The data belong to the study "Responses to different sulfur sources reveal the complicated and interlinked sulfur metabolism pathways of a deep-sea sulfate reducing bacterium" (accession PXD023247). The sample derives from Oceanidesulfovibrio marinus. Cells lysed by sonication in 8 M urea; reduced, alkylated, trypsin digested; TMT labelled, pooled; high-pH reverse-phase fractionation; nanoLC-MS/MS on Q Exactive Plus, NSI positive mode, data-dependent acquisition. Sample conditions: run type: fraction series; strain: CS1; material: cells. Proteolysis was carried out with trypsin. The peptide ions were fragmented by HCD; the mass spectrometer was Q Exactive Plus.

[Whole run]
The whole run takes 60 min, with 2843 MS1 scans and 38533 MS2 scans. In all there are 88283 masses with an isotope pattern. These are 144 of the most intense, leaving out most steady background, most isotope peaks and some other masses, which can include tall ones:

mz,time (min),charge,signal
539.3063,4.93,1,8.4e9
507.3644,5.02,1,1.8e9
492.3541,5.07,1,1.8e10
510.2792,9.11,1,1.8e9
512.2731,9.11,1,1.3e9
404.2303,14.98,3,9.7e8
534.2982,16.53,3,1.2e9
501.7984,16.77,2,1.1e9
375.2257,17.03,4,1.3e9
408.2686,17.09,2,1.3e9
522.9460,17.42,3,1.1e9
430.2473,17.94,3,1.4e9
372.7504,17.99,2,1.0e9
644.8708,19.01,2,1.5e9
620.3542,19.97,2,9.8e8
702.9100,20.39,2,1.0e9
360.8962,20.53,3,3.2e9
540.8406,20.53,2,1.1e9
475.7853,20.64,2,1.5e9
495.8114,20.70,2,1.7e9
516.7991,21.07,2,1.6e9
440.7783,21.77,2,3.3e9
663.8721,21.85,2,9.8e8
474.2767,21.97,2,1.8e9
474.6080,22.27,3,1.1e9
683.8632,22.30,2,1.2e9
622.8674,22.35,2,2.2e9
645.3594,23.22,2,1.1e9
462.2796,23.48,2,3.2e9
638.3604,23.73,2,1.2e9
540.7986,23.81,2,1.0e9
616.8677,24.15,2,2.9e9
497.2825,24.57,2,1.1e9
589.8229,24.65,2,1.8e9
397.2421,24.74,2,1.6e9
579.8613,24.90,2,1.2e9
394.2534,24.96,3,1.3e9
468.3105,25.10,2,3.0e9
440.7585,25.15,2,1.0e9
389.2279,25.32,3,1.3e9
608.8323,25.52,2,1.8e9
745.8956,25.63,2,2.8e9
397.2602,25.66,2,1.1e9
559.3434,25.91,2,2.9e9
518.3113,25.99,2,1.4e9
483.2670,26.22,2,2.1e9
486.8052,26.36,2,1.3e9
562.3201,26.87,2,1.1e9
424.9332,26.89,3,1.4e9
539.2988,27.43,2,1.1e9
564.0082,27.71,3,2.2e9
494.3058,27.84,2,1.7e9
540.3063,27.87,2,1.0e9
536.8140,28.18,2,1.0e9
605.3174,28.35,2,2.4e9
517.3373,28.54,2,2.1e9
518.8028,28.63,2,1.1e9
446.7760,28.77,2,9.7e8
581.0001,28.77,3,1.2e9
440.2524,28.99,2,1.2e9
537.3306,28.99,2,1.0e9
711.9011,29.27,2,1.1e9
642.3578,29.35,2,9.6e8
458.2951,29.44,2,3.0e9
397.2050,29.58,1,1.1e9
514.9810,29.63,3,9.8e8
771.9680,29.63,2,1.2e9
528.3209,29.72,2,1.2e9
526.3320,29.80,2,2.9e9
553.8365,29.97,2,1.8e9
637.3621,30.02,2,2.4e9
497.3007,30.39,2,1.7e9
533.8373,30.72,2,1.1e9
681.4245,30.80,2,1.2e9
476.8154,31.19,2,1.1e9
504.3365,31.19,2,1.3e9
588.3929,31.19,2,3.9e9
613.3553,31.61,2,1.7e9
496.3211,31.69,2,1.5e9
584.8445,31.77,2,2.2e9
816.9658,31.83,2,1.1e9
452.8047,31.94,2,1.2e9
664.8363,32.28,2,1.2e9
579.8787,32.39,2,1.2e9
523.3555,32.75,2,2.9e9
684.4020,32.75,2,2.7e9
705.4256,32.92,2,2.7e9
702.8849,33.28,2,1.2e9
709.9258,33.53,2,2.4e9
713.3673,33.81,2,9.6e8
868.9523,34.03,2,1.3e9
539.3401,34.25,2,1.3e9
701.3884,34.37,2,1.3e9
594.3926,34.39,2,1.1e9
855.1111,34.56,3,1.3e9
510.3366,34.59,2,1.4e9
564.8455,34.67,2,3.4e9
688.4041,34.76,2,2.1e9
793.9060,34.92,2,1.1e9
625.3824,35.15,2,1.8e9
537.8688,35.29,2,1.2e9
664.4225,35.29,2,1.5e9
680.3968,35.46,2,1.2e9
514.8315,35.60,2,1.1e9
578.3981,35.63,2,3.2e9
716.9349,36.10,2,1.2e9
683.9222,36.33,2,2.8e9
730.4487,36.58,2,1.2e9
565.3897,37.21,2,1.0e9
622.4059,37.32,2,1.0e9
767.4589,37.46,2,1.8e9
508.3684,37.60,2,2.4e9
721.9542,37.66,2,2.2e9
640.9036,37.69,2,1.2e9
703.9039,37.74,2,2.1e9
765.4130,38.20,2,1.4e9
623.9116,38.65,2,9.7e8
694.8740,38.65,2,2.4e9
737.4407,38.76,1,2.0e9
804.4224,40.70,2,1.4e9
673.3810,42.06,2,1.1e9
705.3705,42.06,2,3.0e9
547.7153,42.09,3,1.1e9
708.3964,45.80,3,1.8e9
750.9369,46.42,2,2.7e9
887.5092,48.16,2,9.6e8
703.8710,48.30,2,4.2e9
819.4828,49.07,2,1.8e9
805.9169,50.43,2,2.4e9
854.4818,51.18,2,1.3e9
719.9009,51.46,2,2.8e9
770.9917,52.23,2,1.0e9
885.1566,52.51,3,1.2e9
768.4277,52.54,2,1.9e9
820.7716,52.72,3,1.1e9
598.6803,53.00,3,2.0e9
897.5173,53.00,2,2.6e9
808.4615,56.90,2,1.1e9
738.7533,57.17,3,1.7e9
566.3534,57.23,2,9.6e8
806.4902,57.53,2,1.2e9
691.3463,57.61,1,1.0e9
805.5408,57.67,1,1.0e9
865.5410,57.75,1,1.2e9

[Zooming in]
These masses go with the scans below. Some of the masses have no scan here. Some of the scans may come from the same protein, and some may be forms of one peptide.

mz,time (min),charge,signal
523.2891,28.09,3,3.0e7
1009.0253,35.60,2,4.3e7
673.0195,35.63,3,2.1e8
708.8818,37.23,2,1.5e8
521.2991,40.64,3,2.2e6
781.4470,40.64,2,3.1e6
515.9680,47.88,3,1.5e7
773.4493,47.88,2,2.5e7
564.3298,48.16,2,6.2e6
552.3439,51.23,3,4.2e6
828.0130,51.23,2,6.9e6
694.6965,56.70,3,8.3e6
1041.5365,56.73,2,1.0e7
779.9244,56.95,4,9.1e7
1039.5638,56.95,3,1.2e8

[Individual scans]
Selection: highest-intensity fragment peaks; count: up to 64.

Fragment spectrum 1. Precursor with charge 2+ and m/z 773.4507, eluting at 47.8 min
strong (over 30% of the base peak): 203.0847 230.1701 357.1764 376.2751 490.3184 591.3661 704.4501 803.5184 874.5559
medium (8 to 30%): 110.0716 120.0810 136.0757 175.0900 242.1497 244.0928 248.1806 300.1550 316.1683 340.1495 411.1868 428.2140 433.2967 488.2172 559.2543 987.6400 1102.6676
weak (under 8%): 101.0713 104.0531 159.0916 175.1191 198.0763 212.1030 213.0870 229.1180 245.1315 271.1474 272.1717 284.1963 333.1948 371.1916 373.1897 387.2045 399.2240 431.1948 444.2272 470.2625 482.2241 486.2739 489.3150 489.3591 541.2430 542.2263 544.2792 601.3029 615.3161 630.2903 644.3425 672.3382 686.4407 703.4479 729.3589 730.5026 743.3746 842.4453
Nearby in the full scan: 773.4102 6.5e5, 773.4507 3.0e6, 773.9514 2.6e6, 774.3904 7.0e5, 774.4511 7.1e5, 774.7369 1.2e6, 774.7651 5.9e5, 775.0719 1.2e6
Top candidate: AMLQDIAVLTGGK(+229.16) - high
From: Chaperonin GroEL (groL, A0A6P1ZMB9)
Assignments: 101.0713 (Imm-Q), 104.0531 (Imm-M), 175.0900 (a2), 203.0847 (b2), 229.1180 (internal DI), 230.1701 (tag ion), 242.1497 (internal LQ), 244.0928 (internal QD), 245.1315 (internal ML), 284.1963 (internal IAV), 300.1550 (internal DIA), 316.1683 (b3), 357.1764 (internal LQD), 373.1897 (internal MLQ), 376.2751 (y1), 399.2240 (internal DIAV), 428.2140 (internal QDIA), 433.2967 (y2), 444.2272 (b4), 470.2625 (internal LQDI), 488.2172 (internal MLQD), 490.3184 (y3), 541.2430 (b5-H2O), 542.2263 (b5-NH3), 559.2543 (b5), 591.3661 (y4), 644.3425 (a6), 672.3382 (b6), 686.4407 (y5-H2O), 704.4501 (y5), 743.3746 (b7), 803.5184 (y6), 842.4453 (b8), 874.5559 (y7), 987.6400 (y8), 1102.6676 (y9)

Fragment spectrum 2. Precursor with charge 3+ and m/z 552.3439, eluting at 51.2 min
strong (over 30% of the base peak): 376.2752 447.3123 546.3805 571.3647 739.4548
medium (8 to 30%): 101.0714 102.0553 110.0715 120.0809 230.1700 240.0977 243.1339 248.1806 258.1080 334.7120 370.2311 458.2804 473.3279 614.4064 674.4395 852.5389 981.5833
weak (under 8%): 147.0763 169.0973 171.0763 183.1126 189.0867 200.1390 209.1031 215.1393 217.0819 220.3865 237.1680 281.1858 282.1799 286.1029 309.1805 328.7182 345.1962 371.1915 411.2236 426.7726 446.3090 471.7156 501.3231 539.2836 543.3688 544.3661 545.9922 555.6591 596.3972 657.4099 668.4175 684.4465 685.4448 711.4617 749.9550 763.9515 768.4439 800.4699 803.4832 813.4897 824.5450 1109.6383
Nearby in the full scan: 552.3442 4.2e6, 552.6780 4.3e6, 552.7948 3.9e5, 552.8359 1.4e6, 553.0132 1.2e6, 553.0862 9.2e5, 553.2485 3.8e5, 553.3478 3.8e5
Top candidate: (+229.16)-DLLPALEQVAK(+229.16) - high
From: Chaperonin GroEL (groL, A0A6P1ZMB9)
Assignments: 101.0714 (Imm-Q), 102.0553 (Imm-E), 169.0973 (internal PA), 215.1393 (internal LE-CO), 230.1700 (tag ion), 240.0977 (internal EQ-H2O), 243.1339 (internal LE), 258.1080 (internal EQ), 282.1799 (internal LPA), 345.1962 (b1), 371.1915 (internal LEQ), 376.2752 (y1), 411.2236 (internal PALE), 447.3123 (y2), 458.2804 (b2), 539.2836 (internal PALEQ), 543.3688 (a3), 546.3805 (y3), 571.3647 (b3), 657.4099 (y4-NH3), 668.4175 (b4), 674.4395 (y4), 711.4617 (a5), 739.4548 (b5), 803.4832 (y5), 824.5450 (a6), 852.5389 (b6), 981.5833 (b7), 1109.6383 (b8)

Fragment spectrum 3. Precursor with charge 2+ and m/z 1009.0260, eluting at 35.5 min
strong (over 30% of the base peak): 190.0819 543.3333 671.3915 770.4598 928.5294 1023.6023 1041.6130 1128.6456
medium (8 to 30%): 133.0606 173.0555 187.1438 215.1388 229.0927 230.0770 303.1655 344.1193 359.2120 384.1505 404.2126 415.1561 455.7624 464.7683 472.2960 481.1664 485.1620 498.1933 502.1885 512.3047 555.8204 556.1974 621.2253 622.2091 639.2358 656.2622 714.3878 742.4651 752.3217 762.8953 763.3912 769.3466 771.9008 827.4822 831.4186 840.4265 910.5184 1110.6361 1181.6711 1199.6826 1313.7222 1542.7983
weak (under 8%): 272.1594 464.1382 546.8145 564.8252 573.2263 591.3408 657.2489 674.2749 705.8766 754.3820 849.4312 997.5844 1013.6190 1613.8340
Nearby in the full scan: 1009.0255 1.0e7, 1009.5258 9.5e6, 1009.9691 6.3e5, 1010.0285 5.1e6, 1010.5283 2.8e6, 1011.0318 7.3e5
Top candidate: (+229.16)-EIAQVGTISANNDATIGN - high
From: Chaperonin GroEL (groL, A0A6P1ZMB9)
Assignments: 133.0606 (y1), 173.0555 (y2-NH3), 187.1438 (internal TI-CO), 190.0819 (y2), 215.1388 (internal TI), 229.0927 (internal NN), 230.0770 (internal ND), 272.1594 (internal GTI), 303.1655 (y3), 344.1193 (internal NND), 359.2120 (b1), 404.2126 (y4), 415.1561 (internal ANND), 472.2960 (b2), 543.3333 (b3), 671.3915 (b4), 742.4651 (a5), 770.4598 (b5), 827.4822 (b6), 910.5184 (b7-H2O), 928.5294 (b7), 1013.6190 (a8), 1023.6023 (b8-H2O), 1041.6130 (b8), 1110.6361 (b9-H2O), 1128.6456 (b9), 1181.6711 (b10-H2O), 1199.6826 (b10), 1313.7222 (b11), 1542.7983 (b13), 1613.8340 (b14)

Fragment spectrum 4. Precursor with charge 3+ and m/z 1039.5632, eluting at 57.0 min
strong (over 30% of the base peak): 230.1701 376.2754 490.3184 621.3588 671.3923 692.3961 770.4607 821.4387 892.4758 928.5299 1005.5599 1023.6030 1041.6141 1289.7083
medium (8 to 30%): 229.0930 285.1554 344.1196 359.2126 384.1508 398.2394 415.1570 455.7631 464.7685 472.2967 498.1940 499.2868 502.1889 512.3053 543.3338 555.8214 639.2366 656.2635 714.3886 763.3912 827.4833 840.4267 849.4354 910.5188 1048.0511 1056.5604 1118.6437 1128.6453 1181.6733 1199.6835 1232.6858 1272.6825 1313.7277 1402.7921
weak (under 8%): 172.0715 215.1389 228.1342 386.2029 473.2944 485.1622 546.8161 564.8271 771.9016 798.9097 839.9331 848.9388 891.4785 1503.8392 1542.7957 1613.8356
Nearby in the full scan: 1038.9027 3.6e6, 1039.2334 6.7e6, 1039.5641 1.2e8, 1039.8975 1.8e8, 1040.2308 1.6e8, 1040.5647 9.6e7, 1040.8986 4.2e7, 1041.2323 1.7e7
Relative to scan 3, this peptide measures about 1099.63 Da heavier. The peaks in common include scan 3's b6, b7, b8, b9, b10, b11, b13 and b14. Moved by the same mass: scan 3's y1 to 1232.6858 (y9 here), y2 to 1289.7083 (y10 here), y3 to 1402.7921 (y11 here), y4 to 1503.8392 (y12 here).
Top candidate: (+229.16)-EIAQVGTISANNDATIGNIIAEAMNK(+229.16) - high
From: Chaperonin GroEL (groL, A0A6P1ZMB9)
Assignments: 172.0715 (internal GN), 215.1389 (internal TI), 228.1342 (internal QV), 229.0930 (internal NN), 230.1701 (tag ion), 285.1554 (internal QVG), 344.1196 (internal NND), 359.2126 (b1), 376.2754 (y1), 386.2029 (internal QVGT), 398.2394 (internal IGNI), 415.1570 (internal ANND), 472.2967 (b2), 473.2944 (y2-NH3), 490.3184 (y2), 543.3338 (b3), 621.3588 (y3), 671.3923 (b4), 692.3961 (y4), 770.4607 (b5), 821.4387 (y5), 827.4833 (b6), 892.4758 (y6), 910.5188 (b7-H2O), 928.5299 (b7), 1005.5599 (y7), 1023.6030 (b8-H2O), 1041.6141 (b8), 1118.6437 (y8), 1128.6453 (b9), 1181.6733 (b10-H2O), 1199.6835 (b10), 1232.6858 (y9), 1272.6825 (y10-NH3), 1289.7083 (y10), 1313.7277 (b11), 1402.7921 (y11), 1503.8392 (y12), 1542.7957 (b13), 1613.8356 (b14)

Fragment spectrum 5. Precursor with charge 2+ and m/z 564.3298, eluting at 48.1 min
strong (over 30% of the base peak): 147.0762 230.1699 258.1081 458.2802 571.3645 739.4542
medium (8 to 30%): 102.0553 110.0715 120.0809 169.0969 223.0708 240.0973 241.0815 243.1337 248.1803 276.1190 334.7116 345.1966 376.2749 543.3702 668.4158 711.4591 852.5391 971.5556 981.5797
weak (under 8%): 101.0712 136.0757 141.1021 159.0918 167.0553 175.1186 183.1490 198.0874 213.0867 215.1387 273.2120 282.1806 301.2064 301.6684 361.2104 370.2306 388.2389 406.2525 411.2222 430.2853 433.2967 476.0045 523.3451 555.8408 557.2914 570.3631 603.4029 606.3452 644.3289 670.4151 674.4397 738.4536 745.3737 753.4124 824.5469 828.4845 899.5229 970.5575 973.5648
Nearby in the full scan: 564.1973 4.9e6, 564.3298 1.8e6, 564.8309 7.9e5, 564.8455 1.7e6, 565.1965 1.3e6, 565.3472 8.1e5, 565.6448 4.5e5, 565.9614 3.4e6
Compared with scan 2, this peptide measures about 527.36 Da lighter. The peaks in common include that scan's b1, b2, b3, b4, b5, b6 and b7. Moved by the same mass: scan 2's y4 to 147.0762 (y1 here), y5 to 276.1190 (y2 here).
Top candidate: (+229.16)-DLLPALEQ - high
From: Chaperonin GroEL (groL, A0A6P1ZMB9)
Assignments: 101.0712 (Imm-Q), 102.0553 (Imm-E), 141.1021 (internal PA-CO), 147.0762 (y1), 169.0969 (internal PA), 215.1387 (internal LE-CO), 230.1699 (tag ion), 243.1337 (internal LE), 258.1081 (y2-H2O), 276.1190 (y2), 282.1806 (internal LPA), 345.1966 (b1), 411.2222 (internal PALE), 430.2853 (a2), 458.2802 (b2), 543.3702 (a3), 557.2914 (y5), 571.3645 (b3), 668.4158 (b4), 711.4591 (a5), 739.4542 (b5), 824.5469 (a6), 852.5391 (b6), 981.5797 (b7)

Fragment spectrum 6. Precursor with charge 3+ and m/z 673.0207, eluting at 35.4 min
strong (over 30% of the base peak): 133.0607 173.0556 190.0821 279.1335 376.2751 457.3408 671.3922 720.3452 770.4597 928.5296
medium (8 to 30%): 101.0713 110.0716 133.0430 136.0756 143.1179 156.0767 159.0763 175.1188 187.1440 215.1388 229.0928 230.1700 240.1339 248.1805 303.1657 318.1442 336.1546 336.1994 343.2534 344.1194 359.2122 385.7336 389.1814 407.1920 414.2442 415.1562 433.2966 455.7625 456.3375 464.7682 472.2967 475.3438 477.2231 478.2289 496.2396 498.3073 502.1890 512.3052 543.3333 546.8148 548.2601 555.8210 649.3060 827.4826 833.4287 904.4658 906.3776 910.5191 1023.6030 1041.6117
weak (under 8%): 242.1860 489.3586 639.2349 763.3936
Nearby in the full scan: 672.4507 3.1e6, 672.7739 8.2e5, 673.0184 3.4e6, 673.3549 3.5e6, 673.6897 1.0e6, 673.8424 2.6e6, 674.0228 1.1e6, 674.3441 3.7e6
Same neutral mass as scan 3, at another charge and at about the same time. Recurring here: that scan's b4, b5, b6, b7, b8, y1, y2 and y3.
Top candidate: (+229.16)-EIAQVGTISANNDATIGN - high
From: Chaperonin GroEL (groL, A0A6P1ZMB9)
Assignments: 101.0713 (Imm-Q), 133.0607 (y1), 159.0763 (internal GT), 173.0556 (y2-NH3), 187.1440 (internal TI-CO), 190.0821 (y2), 215.1388 (internal TI), 229.0928 (internal NN), 230.1700 (tag ion), 303.1657 (y3), 344.1194 (internal NND), 359.2122 (b1), 415.1562 (internal ANND), 472.2967 (b2), 543.3333 (b3), 671.3922 (b4), 770.4597 (b5), 827.4826 (b6), 910.5191 (b7-H2O), 928.5296 (b7), 1023.6030 (b8-H2O), 1041.6117 (b8)

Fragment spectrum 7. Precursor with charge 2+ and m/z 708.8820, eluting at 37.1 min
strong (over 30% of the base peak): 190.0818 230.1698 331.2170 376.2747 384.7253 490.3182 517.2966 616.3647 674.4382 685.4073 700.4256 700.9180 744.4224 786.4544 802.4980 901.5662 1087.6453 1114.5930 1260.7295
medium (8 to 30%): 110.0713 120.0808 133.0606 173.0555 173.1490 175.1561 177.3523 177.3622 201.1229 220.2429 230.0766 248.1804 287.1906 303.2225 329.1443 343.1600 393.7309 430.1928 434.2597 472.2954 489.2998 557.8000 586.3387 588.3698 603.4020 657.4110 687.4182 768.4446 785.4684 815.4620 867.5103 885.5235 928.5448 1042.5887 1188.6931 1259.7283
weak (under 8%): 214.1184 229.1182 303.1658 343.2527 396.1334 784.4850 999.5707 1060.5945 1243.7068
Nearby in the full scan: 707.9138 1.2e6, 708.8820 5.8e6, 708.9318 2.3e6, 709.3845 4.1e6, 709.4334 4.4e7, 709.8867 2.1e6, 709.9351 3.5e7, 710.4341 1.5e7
Top candidate: (+229.16)-LENVTVNDLGN - high
From: Chaperonin GroEL (groL, A0A6P1ZMB9)
Assignments: 133.0606 (y1), 173.0555 (y2-NH3), 190.0818 (y2), 230.1698 (tag ion), 303.1658 (y3), 329.1443 (internal VND), 343.1600 (internal ENV), 343.2527 (b1), 430.1928 (internal TVND), 472.2954 (b2), 586.3387 (b3), 657.4110 (a4), 685.4073 (b4), 768.4446 (b5-H2O), 786.4544 (b5), 867.5103 (b6-H2O), 885.5235 (b6), 999.5707 (b7), 1114.5930 (b8)

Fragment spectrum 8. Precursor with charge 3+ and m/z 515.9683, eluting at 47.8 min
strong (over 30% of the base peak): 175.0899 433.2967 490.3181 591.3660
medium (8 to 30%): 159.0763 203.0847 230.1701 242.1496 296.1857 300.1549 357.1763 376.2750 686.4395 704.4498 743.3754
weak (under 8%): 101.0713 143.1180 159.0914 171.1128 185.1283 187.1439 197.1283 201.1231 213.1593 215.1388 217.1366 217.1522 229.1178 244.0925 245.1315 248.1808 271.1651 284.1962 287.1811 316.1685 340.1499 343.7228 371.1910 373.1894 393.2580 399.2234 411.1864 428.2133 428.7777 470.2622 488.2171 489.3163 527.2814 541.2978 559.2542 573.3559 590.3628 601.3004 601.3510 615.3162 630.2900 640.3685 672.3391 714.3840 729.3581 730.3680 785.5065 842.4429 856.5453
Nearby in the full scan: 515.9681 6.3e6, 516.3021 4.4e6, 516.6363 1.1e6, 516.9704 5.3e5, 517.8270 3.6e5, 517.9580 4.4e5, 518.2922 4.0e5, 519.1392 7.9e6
Same neutral mass as scan 1, in a different charge state and at about the same time. Recurring here: scan 1's b6, b7, b8, y1, y2, y3, y4 and y5.
Top candidate: AMLQDIAVLTGGK(+229.16) - high
From: Chaperonin GroEL (groL, A0A6P1ZMB9)
Assignments: 101.0713 (Imm-Q), 143.1180 (internal AV-CO), 159.0763 (internal TG), 171.1128 (internal AV), 175.0899 (a2), 185.1283 (internal IA), 187.1439 (internal LT-CO), 197.1283 (internal LT-H2O), 201.1231 (internal DI-CO), 203.0847 (b2), 213.1593 (internal VL), 215.1388 (internal LT), 217.1366 (internal ML-CO), 217.1522 (y2^2+), 229.1178 (internal DI), 230.1701 (tag ion), 242.1496 (internal LQ), 244.0925 (internal QD), 245.1315 (internal ML), 284.1962 (internal IAV), 287.1811 (y4-H2O^2+), 296.1857 (y4^2+), 300.1549 (internal DIA), 316.1685 (b3), 343.7228 (y5-H2O^2+), 357.1763 (internal LQD), 373.1894 (internal MLQ), 376.2750 (y1), 393.2580 (y6-H2O^2+), 399.2234 (internal DIAV), 428.2133 (internal QDIA), 428.7777 (y7-H2O^2+), 433.2967 (y2), 470.2622 (internal LQDI), 488.2171 (internal MLQD), 490.3181 (y3), 559.2542 (b5), 573.3559 (y4-H2O), 591.3660 (y4), 672.3391 (b6), 686.4395 (y5-H2O), 704.4498 (y5), 743.3754 (b7), 785.5065 (y6-H2O), 842.4429 (b8), 856.5453 (y7-H2O)

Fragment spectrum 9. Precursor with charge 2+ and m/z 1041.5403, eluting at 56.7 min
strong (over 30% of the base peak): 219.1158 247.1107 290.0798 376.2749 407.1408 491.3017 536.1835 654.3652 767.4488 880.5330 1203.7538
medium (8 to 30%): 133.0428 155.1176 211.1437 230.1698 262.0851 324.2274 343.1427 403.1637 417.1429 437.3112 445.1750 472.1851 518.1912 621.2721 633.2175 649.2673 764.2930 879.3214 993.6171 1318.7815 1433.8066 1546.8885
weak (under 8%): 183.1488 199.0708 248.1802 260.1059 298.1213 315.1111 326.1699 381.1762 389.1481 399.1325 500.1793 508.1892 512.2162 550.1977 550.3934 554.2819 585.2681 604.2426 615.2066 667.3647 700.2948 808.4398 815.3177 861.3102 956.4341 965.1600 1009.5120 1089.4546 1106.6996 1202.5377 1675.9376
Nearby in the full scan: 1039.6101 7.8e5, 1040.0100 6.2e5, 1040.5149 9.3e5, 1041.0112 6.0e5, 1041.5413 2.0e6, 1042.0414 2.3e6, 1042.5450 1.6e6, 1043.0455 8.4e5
Top candidate: M(+15.99)VC(+57.02)ELDDPLILIYDK(+229.16) - high
From: Chaperonin GroEL (groL, A0A6P1ZMB9)
Assignments: 133.0428 (Imm-C(cam)), 183.1488 (internal PL-CO), 211.1437 (internal PL), 219.1158 (a2), 230.1698 (tag ion), 247.1107 (b2), 260.1059 (internal VC(+57.02)), 262.0851 (internal C(+57.02)E-CO), 290.0798 (internal C(+57.02)E), 324.2274 (internal PLI), 326.1699 (internal DPL), 343.1427 (b3-CH4SO), 376.2749 (y1), 389.1481 (internal VC(+57.02)E), 403.1637 (internal C(+57.02)EL), 407.1408 (b3), 437.3112 (internal PLIL), 472.1851 (b4-CH4SO), 491.3017 (y2), 508.1892 (a4), 518.1912 (internal C(+57.02)ELD), 536.1835 (b4), 550.3934 (internal PLILI), 585.2681 (b5-CH4SO), 621.2721 (a5), 649.2673 (b5), 654.3652 (y3), 700.2948 (b6-CH4SO), 764.2930 (b6), 767.4488 (y4), 815.3177 (b7-CH4SO), 861.3102 (b7-H2O), 879.3214 (b7), 880.5330 (y5), 993.6171 (y6), 1089.4546 (b9), 1106.6996 (y7), 1202.5377 (b10), 1203.7538 (y8), 1318.7815 (y9), 1433.8066 (y10), 1546.8885 (y11), 1675.9376 (y12)

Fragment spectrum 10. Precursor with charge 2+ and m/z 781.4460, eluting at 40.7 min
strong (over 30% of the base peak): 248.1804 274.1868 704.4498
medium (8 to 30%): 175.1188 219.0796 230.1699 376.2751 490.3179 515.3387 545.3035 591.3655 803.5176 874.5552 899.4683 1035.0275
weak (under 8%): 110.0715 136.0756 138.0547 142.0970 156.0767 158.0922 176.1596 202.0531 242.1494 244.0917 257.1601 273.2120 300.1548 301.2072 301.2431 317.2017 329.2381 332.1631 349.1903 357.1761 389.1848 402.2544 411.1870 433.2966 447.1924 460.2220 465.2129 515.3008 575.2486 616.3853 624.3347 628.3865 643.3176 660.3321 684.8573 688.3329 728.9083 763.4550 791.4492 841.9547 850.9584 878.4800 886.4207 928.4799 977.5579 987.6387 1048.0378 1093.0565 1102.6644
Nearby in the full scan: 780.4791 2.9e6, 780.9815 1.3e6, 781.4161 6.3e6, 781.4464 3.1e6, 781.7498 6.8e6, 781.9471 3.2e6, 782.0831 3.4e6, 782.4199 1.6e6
Relative to scan 1, this peptide measures about 15.99 Da heavier. Shared peaks include that scan's y2, y3, y4, y5, y6, y7, y8 and y9. Shifted by that mass: scan 1's b2 to 219.0796, b3 to 332.1631, b4 to 460.2220, b5 to 575.2486, b6 to 688.3329.
Top candidate: AM(+15.99)LQDIAVLTGGK(+229.16) - high
From: Chaperonin GroEL (groL, A0A6P1ZMB9)
Assignments: 219.0796 (b2), 230.1699 (tag ion), 300.1548 (internal DIA), 332.1631 (b3), 357.1761 (internal LQD), 376.2751 (y1), 389.1848 (internal M(+15.99)LQ), 433.2966 (y2), 460.2220 (b4), 490.3179 (y3), 575.2486 (b5), 591.3655 (y4), 624.3347 (b6-CH4SO), 688.3329 (b6), 704.4498 (y5), 803.5176 (y6), 874.5552 (y7), 987.6387 (y8), 1102.6644 (y9)

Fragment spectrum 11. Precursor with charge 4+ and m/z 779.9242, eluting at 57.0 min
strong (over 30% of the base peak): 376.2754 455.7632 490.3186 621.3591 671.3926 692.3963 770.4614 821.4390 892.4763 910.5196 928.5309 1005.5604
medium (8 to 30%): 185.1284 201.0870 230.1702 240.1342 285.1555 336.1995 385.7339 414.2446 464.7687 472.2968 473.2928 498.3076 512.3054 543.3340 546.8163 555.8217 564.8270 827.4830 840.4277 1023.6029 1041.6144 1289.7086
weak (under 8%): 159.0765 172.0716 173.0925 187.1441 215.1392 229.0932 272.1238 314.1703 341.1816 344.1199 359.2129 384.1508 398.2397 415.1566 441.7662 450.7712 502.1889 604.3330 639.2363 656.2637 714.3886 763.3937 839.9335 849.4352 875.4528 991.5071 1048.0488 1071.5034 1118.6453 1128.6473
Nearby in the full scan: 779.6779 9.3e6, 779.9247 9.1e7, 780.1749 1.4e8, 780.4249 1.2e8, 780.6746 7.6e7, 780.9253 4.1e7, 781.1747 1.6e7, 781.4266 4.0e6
The same neutral mass as scan 4, at another charge and at about the same time. Recurring here: that scan's y2, y3, y4, y5, y6, y7, y8 and y10.
Top candidate: (+229.16)-EIAQVGTISANNDATIGNIIAEAMNK(+229.16) - high
From: Chaperonin GroEL (groL, A0A6P1ZMB9)
Assignments: 159.0765 (internal GT), 172.0716 (internal GN), 173.0925 (internal AT), 185.1284 (internal IA), 187.1441 (internal TI-CO), 201.0870 (internal AE), 215.1392 (internal TI), 229.0932 (internal NN), 230.1702 (tag ion), 272.1238 (internal AEA), 285.1555 (internal QVG), 314.1703 (internal IAE), 344.1199 (internal NND), 359.2129 (b1), 376.2754 (y1), 398.2397 (internal IGNI), 415.1566 (internal ANND), 472.2968 (b2), 473.2928 (y2-NH3), 490.3186 (y2), 543.3340 (b3), 604.3330 (y3-NH3), 621.3591 (y3), 671.3926 (b4), 692.3963 (y4), 770.4614 (b5), 821.4390 (y5), 827.4830 (b6), 875.4528 (y6-NH3), 892.4763 (y6), 910.5196 (b7-H2O), 928.5309 (b7), 1005.5604 (y7), 1023.6029 (b8-H2O), 1041.6144 (b8), 1118.6453 (y8), 1128.6473 (b9), 1289.7086 (y10)

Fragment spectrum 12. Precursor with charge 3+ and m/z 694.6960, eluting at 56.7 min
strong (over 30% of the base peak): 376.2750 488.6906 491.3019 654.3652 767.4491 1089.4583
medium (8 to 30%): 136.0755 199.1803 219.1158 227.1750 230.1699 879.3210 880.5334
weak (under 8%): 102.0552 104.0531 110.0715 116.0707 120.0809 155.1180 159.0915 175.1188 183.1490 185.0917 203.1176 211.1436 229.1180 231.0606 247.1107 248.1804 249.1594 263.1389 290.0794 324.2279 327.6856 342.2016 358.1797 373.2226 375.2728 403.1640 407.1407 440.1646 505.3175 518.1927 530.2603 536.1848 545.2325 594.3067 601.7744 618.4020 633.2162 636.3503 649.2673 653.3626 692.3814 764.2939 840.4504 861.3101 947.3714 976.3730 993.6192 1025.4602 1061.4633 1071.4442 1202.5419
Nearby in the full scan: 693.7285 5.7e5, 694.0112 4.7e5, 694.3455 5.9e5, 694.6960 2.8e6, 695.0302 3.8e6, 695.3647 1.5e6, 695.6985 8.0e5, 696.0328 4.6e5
Same neutral mass as scan 9, at another charge and at about the same time. Recurring here: scan 9's b9, b10, y1, y2, y3, y4, y5 and y6.
Top candidate: M(+15.99)VC(+57.02)ELDDPLILIYDK(+229.16) - high
From: Chaperonin GroEL (groL, A0A6P1ZMB9)
Assignments: 102.0552 (Imm-E), 104.0531 (Imm-M), 136.0755 (Imm-Y), 183.1490 (internal PL-CO), 199.1803 (internal LI-CO), 211.1436 (internal PL), 219.1158 (a2), 227.1750 (internal LI), 229.1180 (internal LD), 230.1699 (tag ion), 231.0606 (internal DD), 247.1107 (b2), 290.0794 (internal C(+57.02)E), 324.2279 (internal PLI), 327.6856 (y3^2+), 376.2750 (y1), 403.1640 (internal C(+57.02)EL), 407.1407 (b3), 491.3019 (y2), 518.1927 (internal C(+57.02)ELD), 536.1848 (b4), 636.3503 (y3-H2O), 649.2673 (b5), 654.3652 (y3), 764.2939 (b6), 767.4491 (y4), 861.3101 (b7-H2O), 879.3210 (b7), 880.5334 (y5), 976.3730 (b8), 993.6192 (y6), 1025.4602 (b9-CH4SO), 1061.4633 (a9), 1071.4442 (b9-H2O), 1089.4583 (b9), 1202.5419 (b10)

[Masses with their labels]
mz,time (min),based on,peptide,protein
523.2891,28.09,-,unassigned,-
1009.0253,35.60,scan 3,(+229.16)-EIAQVGTISANNDATIGN,groL
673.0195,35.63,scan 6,(+229.16)-EIAQVGTISANNDATIGN,groL
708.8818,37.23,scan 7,(+229.16)-LENVTVNDLGN,groL
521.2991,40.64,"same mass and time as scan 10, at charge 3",AM(+15.99)LQDIAVLTGGK(+229.16),groL
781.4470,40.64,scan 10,AM(+15.99)LQDIAVLTGGK(+229.16),groL
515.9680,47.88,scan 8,AMLQDIAVLTGGK(+229.16),groL
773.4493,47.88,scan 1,AMLQDIAVLTGGK(+229.16),groL
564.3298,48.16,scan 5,(+229.16)-DLLPALEQ,groL
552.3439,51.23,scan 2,(+229.16)-DLLPALEQVAK(+229.16),groL
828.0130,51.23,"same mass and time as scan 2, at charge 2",(+229.16)-DLLPALEQVAK(+229.16),groL
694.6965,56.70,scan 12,M(+15.99)VC(+57.02)ELDDPLILIYDK(+229.16),groL
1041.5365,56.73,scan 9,M(+15.99)VC(+57.02)ELDDPLILIYDK(+229.16),groL
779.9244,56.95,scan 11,(+229.16)-EIAQVGTISANNDATIGNIIAEAMNK(+229.16),groL
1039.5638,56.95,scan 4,(+229.16)-EIAQVGTISANNDATIGNIIAEAMNK(+229.16),groL

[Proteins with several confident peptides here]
- Scans 1, 2, 3, 4, 5, 6, 7, 8, 9, 10, 11 and 12: 7 peptides of Chaperonin GroEL (groL, A0A6P1ZMB9). These scans cover residues 142-167, 210-224, 231-241, 286-298 and 308-318 of its 548 residues.